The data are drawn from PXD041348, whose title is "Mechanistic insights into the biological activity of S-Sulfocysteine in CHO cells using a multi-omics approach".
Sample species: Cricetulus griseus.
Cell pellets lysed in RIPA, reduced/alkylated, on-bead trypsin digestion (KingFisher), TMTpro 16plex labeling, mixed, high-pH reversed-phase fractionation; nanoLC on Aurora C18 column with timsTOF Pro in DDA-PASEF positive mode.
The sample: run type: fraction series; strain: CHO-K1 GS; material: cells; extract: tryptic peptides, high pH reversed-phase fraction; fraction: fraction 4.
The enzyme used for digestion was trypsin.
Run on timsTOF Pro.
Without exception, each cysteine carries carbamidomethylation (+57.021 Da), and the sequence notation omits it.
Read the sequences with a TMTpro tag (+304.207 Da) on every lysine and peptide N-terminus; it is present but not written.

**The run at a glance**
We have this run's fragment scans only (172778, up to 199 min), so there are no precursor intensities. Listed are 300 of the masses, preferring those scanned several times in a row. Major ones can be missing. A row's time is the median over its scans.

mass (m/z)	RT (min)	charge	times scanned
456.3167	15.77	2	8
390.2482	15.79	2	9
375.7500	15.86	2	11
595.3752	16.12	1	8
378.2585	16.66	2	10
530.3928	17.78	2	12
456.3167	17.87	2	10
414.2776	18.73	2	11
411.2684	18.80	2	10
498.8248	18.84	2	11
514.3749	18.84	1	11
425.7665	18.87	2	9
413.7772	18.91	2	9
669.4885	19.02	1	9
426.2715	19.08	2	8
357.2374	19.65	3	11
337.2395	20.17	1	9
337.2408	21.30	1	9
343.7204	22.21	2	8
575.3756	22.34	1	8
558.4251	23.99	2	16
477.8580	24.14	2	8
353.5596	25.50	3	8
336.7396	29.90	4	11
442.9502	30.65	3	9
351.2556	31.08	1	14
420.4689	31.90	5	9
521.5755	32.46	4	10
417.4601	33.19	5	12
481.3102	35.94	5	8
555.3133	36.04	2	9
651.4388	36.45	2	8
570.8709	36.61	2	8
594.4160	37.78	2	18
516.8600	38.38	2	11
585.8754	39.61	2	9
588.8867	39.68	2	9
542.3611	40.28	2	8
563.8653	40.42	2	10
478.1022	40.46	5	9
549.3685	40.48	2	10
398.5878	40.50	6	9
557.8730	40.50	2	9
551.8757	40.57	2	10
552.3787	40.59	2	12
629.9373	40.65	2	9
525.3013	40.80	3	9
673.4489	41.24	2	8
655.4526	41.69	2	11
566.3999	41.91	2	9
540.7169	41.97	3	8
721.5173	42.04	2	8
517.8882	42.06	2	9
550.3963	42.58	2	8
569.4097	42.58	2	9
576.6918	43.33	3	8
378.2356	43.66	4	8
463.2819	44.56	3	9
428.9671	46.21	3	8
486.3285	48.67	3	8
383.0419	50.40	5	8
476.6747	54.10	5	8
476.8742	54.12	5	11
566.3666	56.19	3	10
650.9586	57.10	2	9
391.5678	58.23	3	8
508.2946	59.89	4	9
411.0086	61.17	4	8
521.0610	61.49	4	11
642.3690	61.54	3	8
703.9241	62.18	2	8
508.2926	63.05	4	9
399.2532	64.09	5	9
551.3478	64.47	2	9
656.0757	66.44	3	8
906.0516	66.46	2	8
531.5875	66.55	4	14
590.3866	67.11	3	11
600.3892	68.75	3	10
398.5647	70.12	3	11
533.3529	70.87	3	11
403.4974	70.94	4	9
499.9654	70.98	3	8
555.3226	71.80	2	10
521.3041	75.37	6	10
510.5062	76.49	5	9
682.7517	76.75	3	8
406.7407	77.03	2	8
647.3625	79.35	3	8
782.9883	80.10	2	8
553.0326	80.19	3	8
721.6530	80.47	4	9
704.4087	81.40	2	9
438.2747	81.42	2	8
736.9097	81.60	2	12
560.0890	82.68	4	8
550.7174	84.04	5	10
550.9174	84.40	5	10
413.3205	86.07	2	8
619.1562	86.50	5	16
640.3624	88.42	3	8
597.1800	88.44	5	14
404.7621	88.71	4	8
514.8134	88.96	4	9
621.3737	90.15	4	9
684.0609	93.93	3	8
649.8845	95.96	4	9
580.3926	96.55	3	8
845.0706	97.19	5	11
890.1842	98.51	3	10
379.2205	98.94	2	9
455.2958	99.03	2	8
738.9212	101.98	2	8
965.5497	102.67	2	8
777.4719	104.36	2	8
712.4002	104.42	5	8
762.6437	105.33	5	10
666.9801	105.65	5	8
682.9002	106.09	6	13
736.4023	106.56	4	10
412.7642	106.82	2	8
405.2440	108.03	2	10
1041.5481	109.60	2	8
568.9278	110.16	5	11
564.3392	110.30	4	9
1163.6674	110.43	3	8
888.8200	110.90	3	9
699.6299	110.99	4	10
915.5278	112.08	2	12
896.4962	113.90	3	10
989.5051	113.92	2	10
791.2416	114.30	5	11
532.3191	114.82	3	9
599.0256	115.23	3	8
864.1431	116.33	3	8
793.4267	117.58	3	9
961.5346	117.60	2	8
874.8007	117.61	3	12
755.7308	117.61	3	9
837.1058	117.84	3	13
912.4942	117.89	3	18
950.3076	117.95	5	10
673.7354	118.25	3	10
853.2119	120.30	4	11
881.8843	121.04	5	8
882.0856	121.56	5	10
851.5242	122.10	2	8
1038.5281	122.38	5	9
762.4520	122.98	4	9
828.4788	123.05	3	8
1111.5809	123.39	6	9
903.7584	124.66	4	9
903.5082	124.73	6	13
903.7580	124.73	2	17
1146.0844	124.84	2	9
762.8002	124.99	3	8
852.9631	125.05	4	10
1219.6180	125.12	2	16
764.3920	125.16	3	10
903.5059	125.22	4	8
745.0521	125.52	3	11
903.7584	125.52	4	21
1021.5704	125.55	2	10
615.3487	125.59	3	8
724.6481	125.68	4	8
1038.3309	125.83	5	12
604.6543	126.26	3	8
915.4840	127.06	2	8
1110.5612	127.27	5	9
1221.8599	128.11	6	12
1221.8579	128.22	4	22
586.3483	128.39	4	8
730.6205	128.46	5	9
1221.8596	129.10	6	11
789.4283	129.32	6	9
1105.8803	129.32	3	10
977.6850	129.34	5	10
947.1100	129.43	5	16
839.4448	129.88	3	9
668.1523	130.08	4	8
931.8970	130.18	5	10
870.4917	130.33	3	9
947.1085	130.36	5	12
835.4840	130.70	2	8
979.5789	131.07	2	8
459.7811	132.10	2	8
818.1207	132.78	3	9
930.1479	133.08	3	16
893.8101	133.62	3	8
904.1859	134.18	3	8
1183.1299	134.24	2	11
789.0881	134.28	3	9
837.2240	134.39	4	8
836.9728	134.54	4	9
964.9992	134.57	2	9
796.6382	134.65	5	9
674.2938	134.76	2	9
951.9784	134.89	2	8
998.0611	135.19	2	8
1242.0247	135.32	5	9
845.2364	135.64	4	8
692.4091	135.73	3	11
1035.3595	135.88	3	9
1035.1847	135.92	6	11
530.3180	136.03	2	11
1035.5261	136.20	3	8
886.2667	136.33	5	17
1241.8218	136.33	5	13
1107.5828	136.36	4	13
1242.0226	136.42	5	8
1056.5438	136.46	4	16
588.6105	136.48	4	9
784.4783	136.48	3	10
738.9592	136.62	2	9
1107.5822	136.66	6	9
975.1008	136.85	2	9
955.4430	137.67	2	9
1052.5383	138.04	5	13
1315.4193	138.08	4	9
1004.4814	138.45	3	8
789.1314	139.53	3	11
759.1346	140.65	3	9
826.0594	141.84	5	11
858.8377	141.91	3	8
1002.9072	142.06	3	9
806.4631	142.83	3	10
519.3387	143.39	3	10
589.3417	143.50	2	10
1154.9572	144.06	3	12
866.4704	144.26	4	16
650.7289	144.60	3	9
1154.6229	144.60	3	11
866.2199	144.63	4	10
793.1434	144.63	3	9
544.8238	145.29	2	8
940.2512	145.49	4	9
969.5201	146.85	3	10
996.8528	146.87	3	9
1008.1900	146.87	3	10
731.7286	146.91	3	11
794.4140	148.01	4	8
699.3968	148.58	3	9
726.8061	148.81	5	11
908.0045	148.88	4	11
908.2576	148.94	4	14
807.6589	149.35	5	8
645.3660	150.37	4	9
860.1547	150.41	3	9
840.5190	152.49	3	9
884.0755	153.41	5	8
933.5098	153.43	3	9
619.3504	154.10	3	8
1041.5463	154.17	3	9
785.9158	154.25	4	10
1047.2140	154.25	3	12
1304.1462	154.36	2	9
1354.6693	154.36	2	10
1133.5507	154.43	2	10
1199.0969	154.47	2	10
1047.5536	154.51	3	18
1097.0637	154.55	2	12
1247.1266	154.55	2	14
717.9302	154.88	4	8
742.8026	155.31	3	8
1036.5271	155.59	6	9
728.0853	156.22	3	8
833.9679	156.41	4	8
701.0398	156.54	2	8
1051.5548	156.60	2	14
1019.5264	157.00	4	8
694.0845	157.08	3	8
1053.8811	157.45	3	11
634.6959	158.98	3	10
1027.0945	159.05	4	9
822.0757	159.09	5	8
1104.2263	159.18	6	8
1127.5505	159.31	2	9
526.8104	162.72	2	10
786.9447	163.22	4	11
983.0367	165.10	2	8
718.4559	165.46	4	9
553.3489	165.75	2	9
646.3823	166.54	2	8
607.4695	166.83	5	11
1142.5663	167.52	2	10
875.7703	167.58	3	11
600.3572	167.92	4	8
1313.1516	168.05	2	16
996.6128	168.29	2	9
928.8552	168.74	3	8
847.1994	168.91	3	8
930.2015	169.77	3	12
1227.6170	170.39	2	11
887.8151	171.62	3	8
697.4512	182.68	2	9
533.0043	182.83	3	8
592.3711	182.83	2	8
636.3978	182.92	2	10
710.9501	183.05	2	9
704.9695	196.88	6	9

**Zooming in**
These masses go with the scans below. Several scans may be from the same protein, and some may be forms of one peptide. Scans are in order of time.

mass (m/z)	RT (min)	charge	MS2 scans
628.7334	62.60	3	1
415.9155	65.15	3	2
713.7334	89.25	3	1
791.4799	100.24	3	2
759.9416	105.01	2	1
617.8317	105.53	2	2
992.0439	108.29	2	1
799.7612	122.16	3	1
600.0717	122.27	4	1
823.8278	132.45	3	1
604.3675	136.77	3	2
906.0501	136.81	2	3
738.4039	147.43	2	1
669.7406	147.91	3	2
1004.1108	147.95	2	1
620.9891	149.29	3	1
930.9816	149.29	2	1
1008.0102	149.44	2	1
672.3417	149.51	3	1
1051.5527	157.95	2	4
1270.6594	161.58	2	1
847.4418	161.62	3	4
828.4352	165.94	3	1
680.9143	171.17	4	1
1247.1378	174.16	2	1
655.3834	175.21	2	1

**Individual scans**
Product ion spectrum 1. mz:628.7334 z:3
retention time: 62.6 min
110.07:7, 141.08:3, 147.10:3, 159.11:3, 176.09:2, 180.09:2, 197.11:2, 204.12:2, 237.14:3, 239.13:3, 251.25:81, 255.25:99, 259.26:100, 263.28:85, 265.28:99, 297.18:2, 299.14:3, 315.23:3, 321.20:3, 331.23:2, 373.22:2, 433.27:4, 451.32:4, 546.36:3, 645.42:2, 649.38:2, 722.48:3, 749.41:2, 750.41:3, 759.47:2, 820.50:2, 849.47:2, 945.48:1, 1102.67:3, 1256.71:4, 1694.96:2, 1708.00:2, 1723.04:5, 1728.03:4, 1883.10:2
Suggested sequence: QLVNQNKK
Match confidence: highly likely, 90%
From: E3 UFM1-protein ligase 1 (Ufl1, A0A8C2LM00)
Fragment ions: 451.32: y1 | 433.27: b1 | 546.36: b2 | 645.42: b3 | 759.47: b4

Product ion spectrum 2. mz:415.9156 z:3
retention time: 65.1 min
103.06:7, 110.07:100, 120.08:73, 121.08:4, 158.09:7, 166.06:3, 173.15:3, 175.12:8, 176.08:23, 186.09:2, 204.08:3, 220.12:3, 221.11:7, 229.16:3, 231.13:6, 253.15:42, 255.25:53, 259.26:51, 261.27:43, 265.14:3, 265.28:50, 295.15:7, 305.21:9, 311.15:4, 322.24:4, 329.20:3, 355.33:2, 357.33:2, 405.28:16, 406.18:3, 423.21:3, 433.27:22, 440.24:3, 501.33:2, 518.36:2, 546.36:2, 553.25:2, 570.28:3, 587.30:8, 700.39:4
Suggested sequence: QILFQHR
Match confidence: almost certain, 99%
From: E3 UFM1-protein ligase 1 (Ufl1, A0A8C2LM00)
Fragment ions: 175.12: y1 | 440.24: y3 | 587.30: y4 | 700.39: y5 | 433.27: b1 | 546.36: b2 | 158.09: y1-NH3 | 295.15: y2-NH3 | 423.21: y3-NH3 | 570.28: y4-NH3 | 405.28: a1 | 518.36: a2 | 110.07: imm(H) | 120.08: imm(F) | 305.21: whole tag

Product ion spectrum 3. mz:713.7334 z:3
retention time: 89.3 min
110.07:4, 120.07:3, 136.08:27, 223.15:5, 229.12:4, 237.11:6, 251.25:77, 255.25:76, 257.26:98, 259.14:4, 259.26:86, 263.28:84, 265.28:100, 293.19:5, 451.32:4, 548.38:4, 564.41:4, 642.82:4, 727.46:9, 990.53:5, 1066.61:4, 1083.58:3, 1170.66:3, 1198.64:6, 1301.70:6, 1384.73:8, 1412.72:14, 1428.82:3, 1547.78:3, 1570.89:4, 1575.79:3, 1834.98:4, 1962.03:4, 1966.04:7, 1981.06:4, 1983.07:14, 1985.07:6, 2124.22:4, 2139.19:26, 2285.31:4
Suggested sequence: RLYQSMNSQYLK
Match confidence: highly likely, 90%
From: Carboxypeptidase (Ctsa, A0A8C2MCT4)
Fragment ions: 451.32: y1 | 564.41: y2 | 727.46: y3 | 1083.58: b6 | 1412.72: b9 | 1575.79: b10 | 1384.73: y9-H2O | 1547.78: y10-H2O | 2139.19: precursor | 136.08: imm(Y)

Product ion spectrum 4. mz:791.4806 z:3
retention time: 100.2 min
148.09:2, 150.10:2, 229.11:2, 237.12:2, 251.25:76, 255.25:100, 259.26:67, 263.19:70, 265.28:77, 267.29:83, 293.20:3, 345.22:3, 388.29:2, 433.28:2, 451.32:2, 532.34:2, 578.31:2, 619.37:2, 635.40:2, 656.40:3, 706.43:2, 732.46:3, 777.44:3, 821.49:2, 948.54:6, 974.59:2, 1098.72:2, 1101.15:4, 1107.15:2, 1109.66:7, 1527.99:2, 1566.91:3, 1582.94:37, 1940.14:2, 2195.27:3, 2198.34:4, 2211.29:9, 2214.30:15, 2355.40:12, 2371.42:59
Suggested sequence: QVSILESVNTNKK
Match confidence: highly likely, 90%
From: E3 UFM1-protein ligase 1 (Ufl1, A0A8C2LM00)
Fragment ions: 451.32: y1 | 1098.72: y4 | 1940.14: y12 | 433.28: b1 | 532.34: b2 | 619.37: b3 | 732.46: b4 | 974.59: b6

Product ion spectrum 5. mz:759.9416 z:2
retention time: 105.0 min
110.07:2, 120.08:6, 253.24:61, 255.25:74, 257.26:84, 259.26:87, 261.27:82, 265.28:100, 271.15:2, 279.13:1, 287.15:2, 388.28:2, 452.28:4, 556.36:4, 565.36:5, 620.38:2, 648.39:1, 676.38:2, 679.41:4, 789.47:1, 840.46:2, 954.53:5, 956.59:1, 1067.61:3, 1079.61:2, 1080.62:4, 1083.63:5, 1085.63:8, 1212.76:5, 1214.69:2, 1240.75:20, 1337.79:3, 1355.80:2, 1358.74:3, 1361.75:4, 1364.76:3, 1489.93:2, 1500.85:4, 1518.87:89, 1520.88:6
Suggested sequence: FLNKEPY
Match confidence: highly likely, 90%
From: Carboxypeptidase (Ctsa, A0A8C2MCT4)
Fragment ions: 279.13: y2 | 840.46: y4 | 954.53: y5 | 1067.61: y6 | 452.28: b1 | 565.36: b2 | 679.41: b3 | 556.36: b4²⁺ | 1240.75: b5 | 1337.79: b6 | 1518.87: precursor | 120.08: imm(F)

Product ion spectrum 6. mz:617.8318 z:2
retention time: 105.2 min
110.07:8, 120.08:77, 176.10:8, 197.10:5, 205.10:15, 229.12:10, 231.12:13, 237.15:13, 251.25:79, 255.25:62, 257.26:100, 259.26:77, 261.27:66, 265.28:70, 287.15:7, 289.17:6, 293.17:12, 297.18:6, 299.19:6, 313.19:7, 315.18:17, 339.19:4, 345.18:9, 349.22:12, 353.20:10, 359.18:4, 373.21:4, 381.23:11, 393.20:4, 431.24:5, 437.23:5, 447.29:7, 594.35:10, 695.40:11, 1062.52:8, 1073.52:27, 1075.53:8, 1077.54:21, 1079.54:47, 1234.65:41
Suggested sequence: AAFTMFSR
Match confidence: highly likely, 90%
From: Carboxypeptidase (Ctsa, A0A8C2MCT4)
Fragment ions: 447.29: b2 | 594.35: b3 | 695.40: b4 | 1234.65: precursor | 120.08: imm(F)

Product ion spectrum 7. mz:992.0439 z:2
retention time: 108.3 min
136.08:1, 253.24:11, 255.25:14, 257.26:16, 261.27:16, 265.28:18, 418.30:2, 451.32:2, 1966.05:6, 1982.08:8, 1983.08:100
Suggested sequence: LYQSMNSQYLK
Match confidence: about even, 60%
From: Carboxypeptidase (Ctsa, A0A8C2MCT4), if the peptide is right
Fragment ions: 451.32: y1 | 418.30: b1 | 1983.08: precursor | 136.08: imm(Y)

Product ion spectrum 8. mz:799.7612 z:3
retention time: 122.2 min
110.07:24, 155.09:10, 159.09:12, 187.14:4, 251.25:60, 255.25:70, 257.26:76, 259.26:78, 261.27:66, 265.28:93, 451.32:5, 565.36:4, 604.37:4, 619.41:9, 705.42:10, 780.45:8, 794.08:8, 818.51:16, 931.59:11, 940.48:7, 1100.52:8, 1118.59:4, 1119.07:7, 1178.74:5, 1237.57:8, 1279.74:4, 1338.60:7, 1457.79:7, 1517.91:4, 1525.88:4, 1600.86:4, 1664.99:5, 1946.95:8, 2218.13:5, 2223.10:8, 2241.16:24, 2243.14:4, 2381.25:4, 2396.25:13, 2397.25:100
Suggested sequence: LWTLLQTHCCSQNK
Match confidence: almost certain, 99%
From: Carboxypeptidase (Ctsa, A0A8C2MCT4)
Fragment ions: 451.32: y1 | 565.36: y2 | 780.45: y4 | 940.48: y5 | 1100.52: y6 | 1237.57: y7 | 1338.60: y8 | 604.37: b2 | 705.42: b3 | 818.51: b4 | 931.59: b5 | 1457.79: b9 | 1946.95: b13 | 1279.74: b8-H2O | 794.08: precursor-NH3³⁺ | 2397.25: precursor | 110.07: imm(H) | 159.09: imm(W)

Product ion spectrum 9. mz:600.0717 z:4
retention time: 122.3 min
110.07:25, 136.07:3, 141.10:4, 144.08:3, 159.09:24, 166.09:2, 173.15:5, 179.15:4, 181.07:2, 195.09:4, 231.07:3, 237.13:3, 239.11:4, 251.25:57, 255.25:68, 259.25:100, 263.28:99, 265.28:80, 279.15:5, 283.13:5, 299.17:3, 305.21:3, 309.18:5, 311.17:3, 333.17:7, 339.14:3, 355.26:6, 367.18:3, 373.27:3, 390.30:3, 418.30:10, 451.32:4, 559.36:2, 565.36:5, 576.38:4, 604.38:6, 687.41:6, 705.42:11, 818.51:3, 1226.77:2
The same neutral mass as scan 8, in a different charge state and at about the same time. Shared peaks include scan 8's b2, b3, b4, y1 and y2.
Suggested sequence: LWTLLQTHCCSQNK
Match confidence: highly likely, 90%
From: Carboxypeptidase (Ctsa, A0A8C2MCT4)
Fragment ions: 451.32: y1 | 565.36: y2 | 418.30: b1 | 604.38: b2 | 705.42: b3 | 818.51: b4 | 687.41: b3-H2O | 390.30: a1 | 576.38: a2 | 110.07: imm(H) | 159.09: imm(W) | 305.21: whole tag

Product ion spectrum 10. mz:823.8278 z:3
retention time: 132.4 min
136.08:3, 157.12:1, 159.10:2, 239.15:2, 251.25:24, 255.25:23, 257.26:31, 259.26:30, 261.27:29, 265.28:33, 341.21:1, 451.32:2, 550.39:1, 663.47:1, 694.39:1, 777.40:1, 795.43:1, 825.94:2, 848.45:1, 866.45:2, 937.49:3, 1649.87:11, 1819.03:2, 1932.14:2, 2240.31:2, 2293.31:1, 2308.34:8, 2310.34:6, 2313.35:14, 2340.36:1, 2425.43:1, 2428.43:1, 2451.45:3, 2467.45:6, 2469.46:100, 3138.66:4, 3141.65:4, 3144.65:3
Suggested sequence: GLFSAITRPTAVNSVISK
Match confidence: about even, 60%
Other candidates: M(ox)KKNMEQTVK (less likely, 15%)
More than one sequence is compatible with the scan.
From: E3 UFM1-protein ligase 1 (Ufl1, A0A8C2LM00), if the peptide is right
Fragment ions (first sequence): 451.32: y1 | 1819.03: b15 | 1932.14: b16 | 2469.46: precursor

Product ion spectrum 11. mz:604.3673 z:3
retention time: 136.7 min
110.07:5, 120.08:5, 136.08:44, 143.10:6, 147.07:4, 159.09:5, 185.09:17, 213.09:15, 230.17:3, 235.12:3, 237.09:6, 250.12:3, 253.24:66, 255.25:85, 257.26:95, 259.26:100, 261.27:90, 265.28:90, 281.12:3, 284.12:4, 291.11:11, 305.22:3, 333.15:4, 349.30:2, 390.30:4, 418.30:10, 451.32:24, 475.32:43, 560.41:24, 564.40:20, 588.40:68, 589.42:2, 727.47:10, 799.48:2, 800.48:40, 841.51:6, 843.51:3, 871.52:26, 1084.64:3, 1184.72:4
Suggested sequence: LGIPDAVNYIK
Match confidence: almost certain, 99%
From: E3 UFM1-protein ligase 1 (Ufl1, A0A8C2LM00)
Fragment ions: 451.32: y1 | 564.40: y2 | 727.47: y3 | 841.51: y4 | 418.30: b1 | 475.32: b2 | 588.40: b3 | 800.48: b5 | 871.52: b6 | 390.30: a1 | 560.41: a3 | 284.12: internal PDA | 136.08: imm(Y)

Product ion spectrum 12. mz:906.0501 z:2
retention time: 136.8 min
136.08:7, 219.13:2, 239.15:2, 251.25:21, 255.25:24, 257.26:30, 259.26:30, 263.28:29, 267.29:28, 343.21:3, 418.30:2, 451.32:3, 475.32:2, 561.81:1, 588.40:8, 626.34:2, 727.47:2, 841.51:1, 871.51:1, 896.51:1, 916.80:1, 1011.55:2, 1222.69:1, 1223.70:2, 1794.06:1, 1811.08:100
The same neutral mass as scan 11, at another charge and at about the same time. The peaks in common include that scan's b1, b2, b3, b6, y1, y3 and y4.
Suggested sequence: LGIPDAVNYIK
Match confidence: highly likely, 90%
From: E3 UFM1-protein ligase 1 (Ufl1, A0A8C2LM00)
Fragment ions: 451.32: y1 | 727.47: y3 | 841.51: y4 | 1223.70: y8 | 418.30: b1 | 475.32: b2 | 588.40: b3 | 871.51: b6 | 1811.08: precursor | 136.08: imm(Y)

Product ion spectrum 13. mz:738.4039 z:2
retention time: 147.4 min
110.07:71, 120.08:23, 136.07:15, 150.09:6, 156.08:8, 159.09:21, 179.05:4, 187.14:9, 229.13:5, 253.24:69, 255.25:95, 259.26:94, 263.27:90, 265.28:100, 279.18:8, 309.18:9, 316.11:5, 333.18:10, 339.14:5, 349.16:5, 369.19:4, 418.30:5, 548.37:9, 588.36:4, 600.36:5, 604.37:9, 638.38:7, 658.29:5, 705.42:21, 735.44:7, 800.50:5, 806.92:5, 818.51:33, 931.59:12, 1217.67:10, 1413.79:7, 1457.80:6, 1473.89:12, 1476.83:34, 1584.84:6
Against scan 9, this peptide measures about 921.46 Da lighter. The peaks in common include scan 9's b1, b2, b3 and b4.
Suggested sequence: LWTLLQTHC
Match confidence: highly likely, 90%
From: Carboxypeptidase (Ctsa, A0A8C2MCT4)
Fragment ions: 179.05: y1 | 316.11: y2 | 658.29: y5 | 418.30: b1 | 604.37: b2 | 705.42: b3 | 818.51: b4 | 931.59: b5 | 800.50: b4-H2O | 110.07: imm(H) | 159.09: imm(W)

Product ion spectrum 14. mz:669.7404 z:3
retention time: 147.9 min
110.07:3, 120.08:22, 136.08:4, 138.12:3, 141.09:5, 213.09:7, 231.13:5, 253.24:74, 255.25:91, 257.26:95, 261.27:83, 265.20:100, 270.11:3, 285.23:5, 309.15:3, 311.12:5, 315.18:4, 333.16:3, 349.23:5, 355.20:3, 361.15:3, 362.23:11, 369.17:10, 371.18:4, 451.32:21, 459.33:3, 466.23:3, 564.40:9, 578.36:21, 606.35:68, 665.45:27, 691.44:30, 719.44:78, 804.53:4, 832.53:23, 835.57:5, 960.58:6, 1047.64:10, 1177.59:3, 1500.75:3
Suggested sequence: GPFLIQPDGITLK
Match confidence: almost certain, 99%
From: Carboxypeptidase (Ctsa, A0A8C2MCT4)
Fragment ions: 451.32: y1 | 564.40: y2 | 665.45: y3 | 835.57: y5 | 1047.64: y7 | 362.23: b1 | 606.35: b3 | 719.44: b4 | 832.53: b5 | 960.58: b6 | 578.36: a3 | 691.44: a4 | 804.53: a5 | 270.11: internal PDG | 120.08: imm(F)

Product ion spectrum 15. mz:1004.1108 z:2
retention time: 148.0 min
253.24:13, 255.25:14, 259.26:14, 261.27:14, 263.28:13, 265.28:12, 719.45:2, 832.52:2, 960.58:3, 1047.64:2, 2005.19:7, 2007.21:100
The same neutral mass as scan 14, in a different charge state and at about the same time. Recurring here: that scan's b4, b5, b6 and y7.
Suggested sequence: GPFLIQPDGITLK
Match confidence: more likely than not, 80%
From: Carboxypeptidase (Ctsa, A0A8C2MCT4), if the peptide is right
Fragment ions: 1047.64: y7 | 719.45: b4 | 832.52: b5 | 960.58: b6 | 2007.21: precursor

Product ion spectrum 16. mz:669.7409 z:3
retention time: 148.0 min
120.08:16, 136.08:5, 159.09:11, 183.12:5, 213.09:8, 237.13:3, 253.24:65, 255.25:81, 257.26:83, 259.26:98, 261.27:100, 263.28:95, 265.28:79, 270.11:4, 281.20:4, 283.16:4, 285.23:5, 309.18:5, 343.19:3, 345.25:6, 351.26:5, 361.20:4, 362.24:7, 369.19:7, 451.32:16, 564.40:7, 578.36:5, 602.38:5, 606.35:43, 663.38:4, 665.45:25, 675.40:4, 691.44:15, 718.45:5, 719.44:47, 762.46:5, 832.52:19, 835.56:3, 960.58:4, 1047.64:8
Same precursor as scan 14 and at about the same time. Shared peaks include scan 14's b4, b5, b6, y1, y2, y3, y5 and y7.
Suggested sequence: GPFLIQPDGITLK
Match confidence: almost certain, 99%
From: Carboxypeptidase (Ctsa, A0A8C2MCT4)
Fragment ions: 451.32: y1 | 564.40: y2 | 665.45: y3 | 835.56: y5 | 1047.64: y7 | 362.24: b1 | 606.35: b3 | 719.44: b4 | 832.52: b5 | 960.58: b6 | 578.36: a3 | 691.44: a4 | 120.08: imm(F)

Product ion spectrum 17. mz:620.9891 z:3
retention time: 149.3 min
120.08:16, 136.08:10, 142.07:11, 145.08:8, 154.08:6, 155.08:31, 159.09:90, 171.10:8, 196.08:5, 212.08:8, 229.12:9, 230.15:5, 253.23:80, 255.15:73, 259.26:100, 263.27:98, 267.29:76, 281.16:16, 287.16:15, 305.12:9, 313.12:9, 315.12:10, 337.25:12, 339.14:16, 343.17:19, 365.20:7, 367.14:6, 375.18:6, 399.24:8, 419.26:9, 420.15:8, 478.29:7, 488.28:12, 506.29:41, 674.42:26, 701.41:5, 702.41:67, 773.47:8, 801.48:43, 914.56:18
Suggested sequence: NSPVVLWLNGGPGCS
Match confidence: highly likely, 90%
From: Carboxypeptidase (Ctsa, A0A8C2MCT4)
Fragment ions: 420.15: y4 | 419.26: b1 | 506.29: b2 | 702.41: b4 | 801.48: b5 | 914.56: b6 | 488.28: b2-H2O | 478.29: a2 | 674.42: a4 | 399.24: internal VLW | 159.09: imm(W)

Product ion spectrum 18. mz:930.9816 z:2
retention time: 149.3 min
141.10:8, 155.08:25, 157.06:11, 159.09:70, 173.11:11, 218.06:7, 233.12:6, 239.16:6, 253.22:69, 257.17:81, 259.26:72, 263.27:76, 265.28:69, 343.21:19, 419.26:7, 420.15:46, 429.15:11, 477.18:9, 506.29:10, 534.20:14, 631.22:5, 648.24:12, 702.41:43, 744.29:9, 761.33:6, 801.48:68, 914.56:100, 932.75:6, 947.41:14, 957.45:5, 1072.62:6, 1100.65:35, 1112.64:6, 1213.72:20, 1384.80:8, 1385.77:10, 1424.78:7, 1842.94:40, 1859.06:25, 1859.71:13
The same neutral mass as scan 17, in a different charge state and at about the same time. The peaks in common include scan 17's b1, b2, b4, b5, b6 and y4.
Suggested sequence: NSPVVLWLNGGPGCS
Match confidence: almost certain, 99%
From: Carboxypeptidase (Ctsa, A0A8C2MCT4)
Fragment ions: 420.15: y4 | 477.18: y5 | 534.20: y6 | 648.24: y7 | 761.33: y8 | 947.41: y9 | 419.26: b1 | 506.29: b2 | 702.41: b4 | 801.48: b5 | 914.56: b6 | 1100.65: b7 | 1213.72: b8 | 1384.80: b10 | 631.22: y7-NH3 | 744.29: y8-NH3 | 1424.78: b11-NH3 | 218.06: internal GC | 159.09: imm(W)

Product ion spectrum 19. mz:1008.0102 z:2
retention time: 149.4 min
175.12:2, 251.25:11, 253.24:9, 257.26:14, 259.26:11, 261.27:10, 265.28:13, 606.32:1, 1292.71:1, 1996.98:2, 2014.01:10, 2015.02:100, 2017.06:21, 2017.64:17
Suggested sequence: WDMCNLVVNLQYR
Match confidence: about even, 60%
From: Carboxypeptidase (Ctsa, A0A8C2MCT4), if the peptide is right
Fragment ions: 175.12: y1 | 606.32: b2 | 2015.02: precursor

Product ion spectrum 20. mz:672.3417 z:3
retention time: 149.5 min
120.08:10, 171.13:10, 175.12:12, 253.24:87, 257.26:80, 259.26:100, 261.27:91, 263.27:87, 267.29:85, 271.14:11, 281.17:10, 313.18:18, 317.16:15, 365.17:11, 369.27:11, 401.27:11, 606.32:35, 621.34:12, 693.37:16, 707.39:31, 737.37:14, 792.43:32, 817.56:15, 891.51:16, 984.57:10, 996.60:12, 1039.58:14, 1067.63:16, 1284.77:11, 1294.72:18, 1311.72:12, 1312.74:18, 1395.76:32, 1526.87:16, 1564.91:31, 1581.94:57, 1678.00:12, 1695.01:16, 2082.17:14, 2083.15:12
Suggested sequence: WDMCNLVVNLQYR
Match confidence: highly likely, 90%
From: Carboxypeptidase (Ctsa, A0A8C2MCT4)
Fragment ions: 175.12: y1 | 693.37: y5 | 792.43: y6 | 891.51: y7 | 606.32: b2 | 737.37: b3

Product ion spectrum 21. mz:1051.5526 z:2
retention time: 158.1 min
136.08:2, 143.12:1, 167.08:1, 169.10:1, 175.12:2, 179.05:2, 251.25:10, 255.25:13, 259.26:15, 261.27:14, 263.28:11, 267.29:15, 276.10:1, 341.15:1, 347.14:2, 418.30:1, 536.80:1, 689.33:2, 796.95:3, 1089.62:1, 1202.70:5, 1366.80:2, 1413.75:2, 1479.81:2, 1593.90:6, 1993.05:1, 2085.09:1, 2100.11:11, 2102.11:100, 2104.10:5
Suggested sequence: IVSNSGLNIYNLYAPC
Match confidence: highly likely, 90%
From: Carboxypeptidase (Ctsa, A0A8C2MCT4)
Fragment ions: 179.05: y1 | 276.10: y2 | 347.14: y3 | 418.30: b1 | 1089.62: b8 | 1202.70: b9 | 1479.81: b11 | 136.08: imm(Y)

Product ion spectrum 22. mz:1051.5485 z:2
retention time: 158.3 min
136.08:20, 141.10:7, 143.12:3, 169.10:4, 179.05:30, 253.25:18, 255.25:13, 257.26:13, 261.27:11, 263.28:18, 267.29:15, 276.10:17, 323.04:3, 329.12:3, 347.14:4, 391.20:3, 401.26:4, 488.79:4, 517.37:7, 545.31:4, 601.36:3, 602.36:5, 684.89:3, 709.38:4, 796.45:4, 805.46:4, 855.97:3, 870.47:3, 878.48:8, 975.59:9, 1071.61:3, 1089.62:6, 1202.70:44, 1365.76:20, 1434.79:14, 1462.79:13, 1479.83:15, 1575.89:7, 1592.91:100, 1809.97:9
Same precursor as scan 21 and at about the same time. Shared peaks include that scan's b8, b9, b11, y1, y2 and y3.
Suggested sequence: IVSNSGLNIYNLYAPC
Match confidence: almost certain, 99%
From: Carboxypeptidase (Ctsa, A0A8C2MCT4)
Fragment ions: 179.05: y1 | 276.10: y2 | 347.14: y3 | 517.37: b2 | 975.59: b7 | 1089.62: b8 | 1202.70: b9 | 1365.76: b10 | 1479.83: b11 | 1592.91: b12 | 1071.61: b8-H2O | 1462.79: b11-NH3 | 1575.89: b12-NH3 | 1809.97: b14-NH3 | 141.10: internal AP-CO | 169.10: internal AP | 136.08: imm(Y)

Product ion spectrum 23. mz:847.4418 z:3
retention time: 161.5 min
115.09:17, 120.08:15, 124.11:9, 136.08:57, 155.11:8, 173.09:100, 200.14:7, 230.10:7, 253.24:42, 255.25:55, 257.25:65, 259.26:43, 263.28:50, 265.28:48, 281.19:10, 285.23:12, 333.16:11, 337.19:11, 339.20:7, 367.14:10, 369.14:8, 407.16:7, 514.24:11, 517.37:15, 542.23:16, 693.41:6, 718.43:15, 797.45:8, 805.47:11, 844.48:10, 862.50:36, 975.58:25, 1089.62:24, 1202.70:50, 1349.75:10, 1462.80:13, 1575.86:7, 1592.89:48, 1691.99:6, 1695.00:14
Compared with scan 22, this peptide measures about 438.22 Da heavier. Shared peaks include scan 22's b2, b7, b8, b9 and b12.
Suggested sequence: IVSNSGLNIYNLYAPCAGGVPG
Match confidence: highly likely, 90%
From: Carboxypeptidase (Ctsa, A0A8C2MCT4)
Fragment ions: 173.09: y2 | 517.37: b2 | 718.43: b4 | 805.47: b5 | 862.50: b6 | 975.58: b7 | 1089.62: b8 | 1202.70: b9 | 1592.89: b12 | 844.48: b6-H2O | 1462.80: b11-NH3 | 1575.86: b12-NH3 | 542.23: internal PCAGGV | 136.08: imm(Y)

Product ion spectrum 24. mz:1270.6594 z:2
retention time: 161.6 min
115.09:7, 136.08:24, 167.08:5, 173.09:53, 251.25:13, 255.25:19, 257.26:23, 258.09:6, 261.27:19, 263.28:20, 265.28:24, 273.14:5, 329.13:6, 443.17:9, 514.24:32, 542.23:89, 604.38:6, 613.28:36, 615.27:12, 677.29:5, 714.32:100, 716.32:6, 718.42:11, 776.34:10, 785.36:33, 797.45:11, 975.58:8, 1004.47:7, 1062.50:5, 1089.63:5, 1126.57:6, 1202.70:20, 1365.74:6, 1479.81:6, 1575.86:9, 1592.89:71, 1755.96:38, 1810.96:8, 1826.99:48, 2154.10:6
Same neutral mass as scan 23, at another charge and at about the same time. Recurring here: that scan's b7, b8, b9, b12 and y2.
Suggested sequence: IVSNSGLNIYNLYAPCAGGVPG
Match confidence: highly likely, 90%
From: Carboxypeptidase (Ctsa, A0A8C2MCT4)
Fragment ions: 173.09: y2 | 714.32: y8 | 785.36: y9 | 975.58: b7 | 1089.63: b8 | 1202.70: b9 | 1479.81: b11 | 1592.89: b12 | 1755.96: b13 | 1826.99: b14 | 1575.86: b12-NH3 | 258.09: internal PC | 443.17: internal PCAGG | 542.23: internal PCAGGV | 136.08: imm(Y)

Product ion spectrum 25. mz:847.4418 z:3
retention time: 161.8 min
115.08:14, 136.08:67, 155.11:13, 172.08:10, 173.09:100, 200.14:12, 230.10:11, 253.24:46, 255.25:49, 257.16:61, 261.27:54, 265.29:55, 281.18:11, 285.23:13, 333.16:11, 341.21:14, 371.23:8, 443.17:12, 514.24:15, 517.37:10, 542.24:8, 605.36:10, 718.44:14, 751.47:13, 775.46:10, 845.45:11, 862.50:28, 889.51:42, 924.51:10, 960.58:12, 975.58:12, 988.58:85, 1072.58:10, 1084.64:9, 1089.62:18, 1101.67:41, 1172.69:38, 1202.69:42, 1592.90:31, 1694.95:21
Same precursor as scan 23 and at about the same time. Recurring here: scan 23's b2, b4, b6, b7, b8, b12 and y2.
Suggested sequence: IVSNSGLNIYNLYAPCAGGVPG
Match confidence: highly likely, 90%
From: Carboxypeptidase (Ctsa, A0A8C2MCT4)
Fragment ions: 173.09: y2 | 517.37: b2 | 718.44: b4 | 862.50: b6 | 975.58: b7 | 1089.62: b8 | 1592.90: b12 | 443.17: internal PCAGG | 542.24: internal PCAGGV | 136.08: imm(Y)

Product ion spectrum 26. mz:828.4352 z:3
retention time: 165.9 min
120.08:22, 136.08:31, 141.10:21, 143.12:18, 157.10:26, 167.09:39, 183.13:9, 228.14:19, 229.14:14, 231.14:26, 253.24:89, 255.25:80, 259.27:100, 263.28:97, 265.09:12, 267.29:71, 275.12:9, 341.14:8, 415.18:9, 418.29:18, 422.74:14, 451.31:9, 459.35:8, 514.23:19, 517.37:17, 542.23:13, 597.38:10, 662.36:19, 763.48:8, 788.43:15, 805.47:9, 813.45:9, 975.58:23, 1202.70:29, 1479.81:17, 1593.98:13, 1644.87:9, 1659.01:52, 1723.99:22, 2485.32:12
Relative to scan 23, this peptide measures about 57.02 Da lighter. Recurring here: scan 23's b2, b5, b7 and b9.
Suggested sequence: IVSNSGLNIYNLYAPCAGGVP
Match confidence: highly likely, 90%
From: Carboxypeptidase (Ctsa, A0A8C2MCT4)
Fragment ions: 418.29: b1 | 517.37: b2 | 805.47: b5 | 975.58: b7 | 1202.70: b9 | 1479.81: b11 | 788.43: b5-NH3 | 136.08: imm(Y)

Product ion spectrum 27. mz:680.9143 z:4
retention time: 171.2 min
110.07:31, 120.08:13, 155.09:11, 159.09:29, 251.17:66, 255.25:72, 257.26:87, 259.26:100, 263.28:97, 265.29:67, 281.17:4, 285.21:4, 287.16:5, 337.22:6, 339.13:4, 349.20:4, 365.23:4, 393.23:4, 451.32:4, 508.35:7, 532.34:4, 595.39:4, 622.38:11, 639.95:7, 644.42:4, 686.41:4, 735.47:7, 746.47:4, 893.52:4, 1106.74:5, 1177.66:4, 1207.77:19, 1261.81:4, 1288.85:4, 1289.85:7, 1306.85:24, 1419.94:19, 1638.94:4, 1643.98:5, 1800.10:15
Suggested sequence: LISQKQLEVVHTLDGK
Match confidence: about even, 40%
From: E3 UFM1-protein ligase 1 (Ufl1, A0A8C2LM00), if the peptide is right
Fragment ions: 451.32: y1 | 508.35: y2 | 746.47: b4 | 1306.85: b6 | 1419.94: b7 | 1288.85: b6-H2O | 110.07: imm(H)

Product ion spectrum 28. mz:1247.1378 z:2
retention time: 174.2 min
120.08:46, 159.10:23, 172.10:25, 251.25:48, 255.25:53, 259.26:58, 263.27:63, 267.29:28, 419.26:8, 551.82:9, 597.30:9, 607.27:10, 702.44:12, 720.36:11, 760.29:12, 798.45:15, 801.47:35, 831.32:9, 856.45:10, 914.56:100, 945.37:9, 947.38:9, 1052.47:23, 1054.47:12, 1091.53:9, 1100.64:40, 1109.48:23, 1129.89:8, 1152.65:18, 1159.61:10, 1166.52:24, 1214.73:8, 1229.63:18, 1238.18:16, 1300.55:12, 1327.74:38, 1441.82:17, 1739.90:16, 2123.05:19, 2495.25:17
Compared with scan 18, the neutral mass is about 632.31 Da heavier. The peaks in common include scan 18's b1, b5, b6 and b7. Moved by the same mass: that scan's y4 to 1052.47 (y10 here), y5 to 1109.48 (y11 here), y6 to 1166.52 (y12 here).
Suggested sequence: NSPVVLWLNGGPGCSSLDGFL
Match confidence: highly likely, 90%
From: Carboxypeptidase (Ctsa, A0A8C2MCT4)
Fragment ions: 1052.47: y10 | 1109.48: y11 | 1166.52: y12 | 419.26: b1 | 801.47: b5 | 914.56: b6 | 1100.64: b7 | 1441.82: b11 | 720.36: y7-H2O | 120.08: imm(F)

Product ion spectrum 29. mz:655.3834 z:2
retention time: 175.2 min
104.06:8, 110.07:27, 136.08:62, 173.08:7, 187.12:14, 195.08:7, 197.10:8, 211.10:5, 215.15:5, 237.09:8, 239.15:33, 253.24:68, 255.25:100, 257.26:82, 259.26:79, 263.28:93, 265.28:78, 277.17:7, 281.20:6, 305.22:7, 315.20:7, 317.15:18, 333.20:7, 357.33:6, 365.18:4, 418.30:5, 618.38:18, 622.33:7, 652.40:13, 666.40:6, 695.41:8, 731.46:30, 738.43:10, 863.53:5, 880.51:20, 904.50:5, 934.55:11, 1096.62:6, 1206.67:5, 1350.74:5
Suggested sequence: unknown

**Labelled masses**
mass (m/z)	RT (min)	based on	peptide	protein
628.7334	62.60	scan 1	QLVNQNKK	Ufl1
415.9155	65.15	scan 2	QILFQHR	Ufl1
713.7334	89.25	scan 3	RLYQSMNSQYLK	Ctsa
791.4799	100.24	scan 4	QVSILESVNTNKK	Ufl1
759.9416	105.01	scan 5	FLNKEPY	Ctsa
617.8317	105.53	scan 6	AAFTMFSR	Ctsa
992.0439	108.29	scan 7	LYQSMNSQYLK (uncertain)	Ctsa, if the peptide is right
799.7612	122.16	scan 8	LWTLLQTHCCSQNK	Ctsa
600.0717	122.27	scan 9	LWTLLQTHCCSQNK	Ctsa
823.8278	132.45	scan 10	GLFSAITRPTAVNSVISK (uncertain)	Ufl1, if the peptide is right
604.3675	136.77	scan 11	LGIPDAVNYIK	Ufl1
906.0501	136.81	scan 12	LGIPDAVNYIK	Ufl1
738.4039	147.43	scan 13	LWTLLQTHC	Ctsa
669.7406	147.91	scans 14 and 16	GPFLIQPDGITLK	Ctsa
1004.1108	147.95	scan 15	GPFLIQPDGITLK (uncertain)	Ctsa, if the peptide is right
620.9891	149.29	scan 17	NSPVVLWLNGGPGCS	Ctsa
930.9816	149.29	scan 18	NSPVVLWLNGGPGCS	Ctsa
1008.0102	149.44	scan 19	WDMCNLVVNLQYR (uncertain)	Ctsa, if the peptide is right
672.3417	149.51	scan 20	WDMCNLVVNLQYR	Ctsa
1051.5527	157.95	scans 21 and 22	IVSNSGLNIYNLYAPC	Ctsa
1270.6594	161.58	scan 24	IVSNSGLNIYNLYAPCAGGVPG	Ctsa
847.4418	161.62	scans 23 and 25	IVSNSGLNIYNLYAPCAGGVPG	Ctsa
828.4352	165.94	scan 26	IVSNSGLNIYNLYAPCAGGVP	Ctsa
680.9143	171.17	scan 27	LISQKQLEVVHTLDGK (only a guess)	Ufl1, if the peptide is right
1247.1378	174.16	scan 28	NSPVVLWLNGGPGCSSLDGFL	Ctsa
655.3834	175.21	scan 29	not assigned	-

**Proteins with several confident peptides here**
- Scans 1, 2, 4, 11 and 12: 4 peptides of E3 UFM1-protein ligase 1 (Ufl1, A0A8C2LM00). These scans cover residues 275-285, 403-415, 662-668 and 737-744 of its 793 residues. Scans 10 and 27 may belong here too.
- Scans 3, 5, 6, 8, 9, 13, 14, 16, 17, 18, 20, 21, 22, 23, 24, 25, 26 and 28: 12 peptides of Carboxypeptidase (Ctsa, A0A8C2MCT4). These scans cover residues 88-108, 112-124, 245-258, 279-300, 372-396 and 479-493 of its 493 residues. Scans 7, 15 and 19 may belong here too.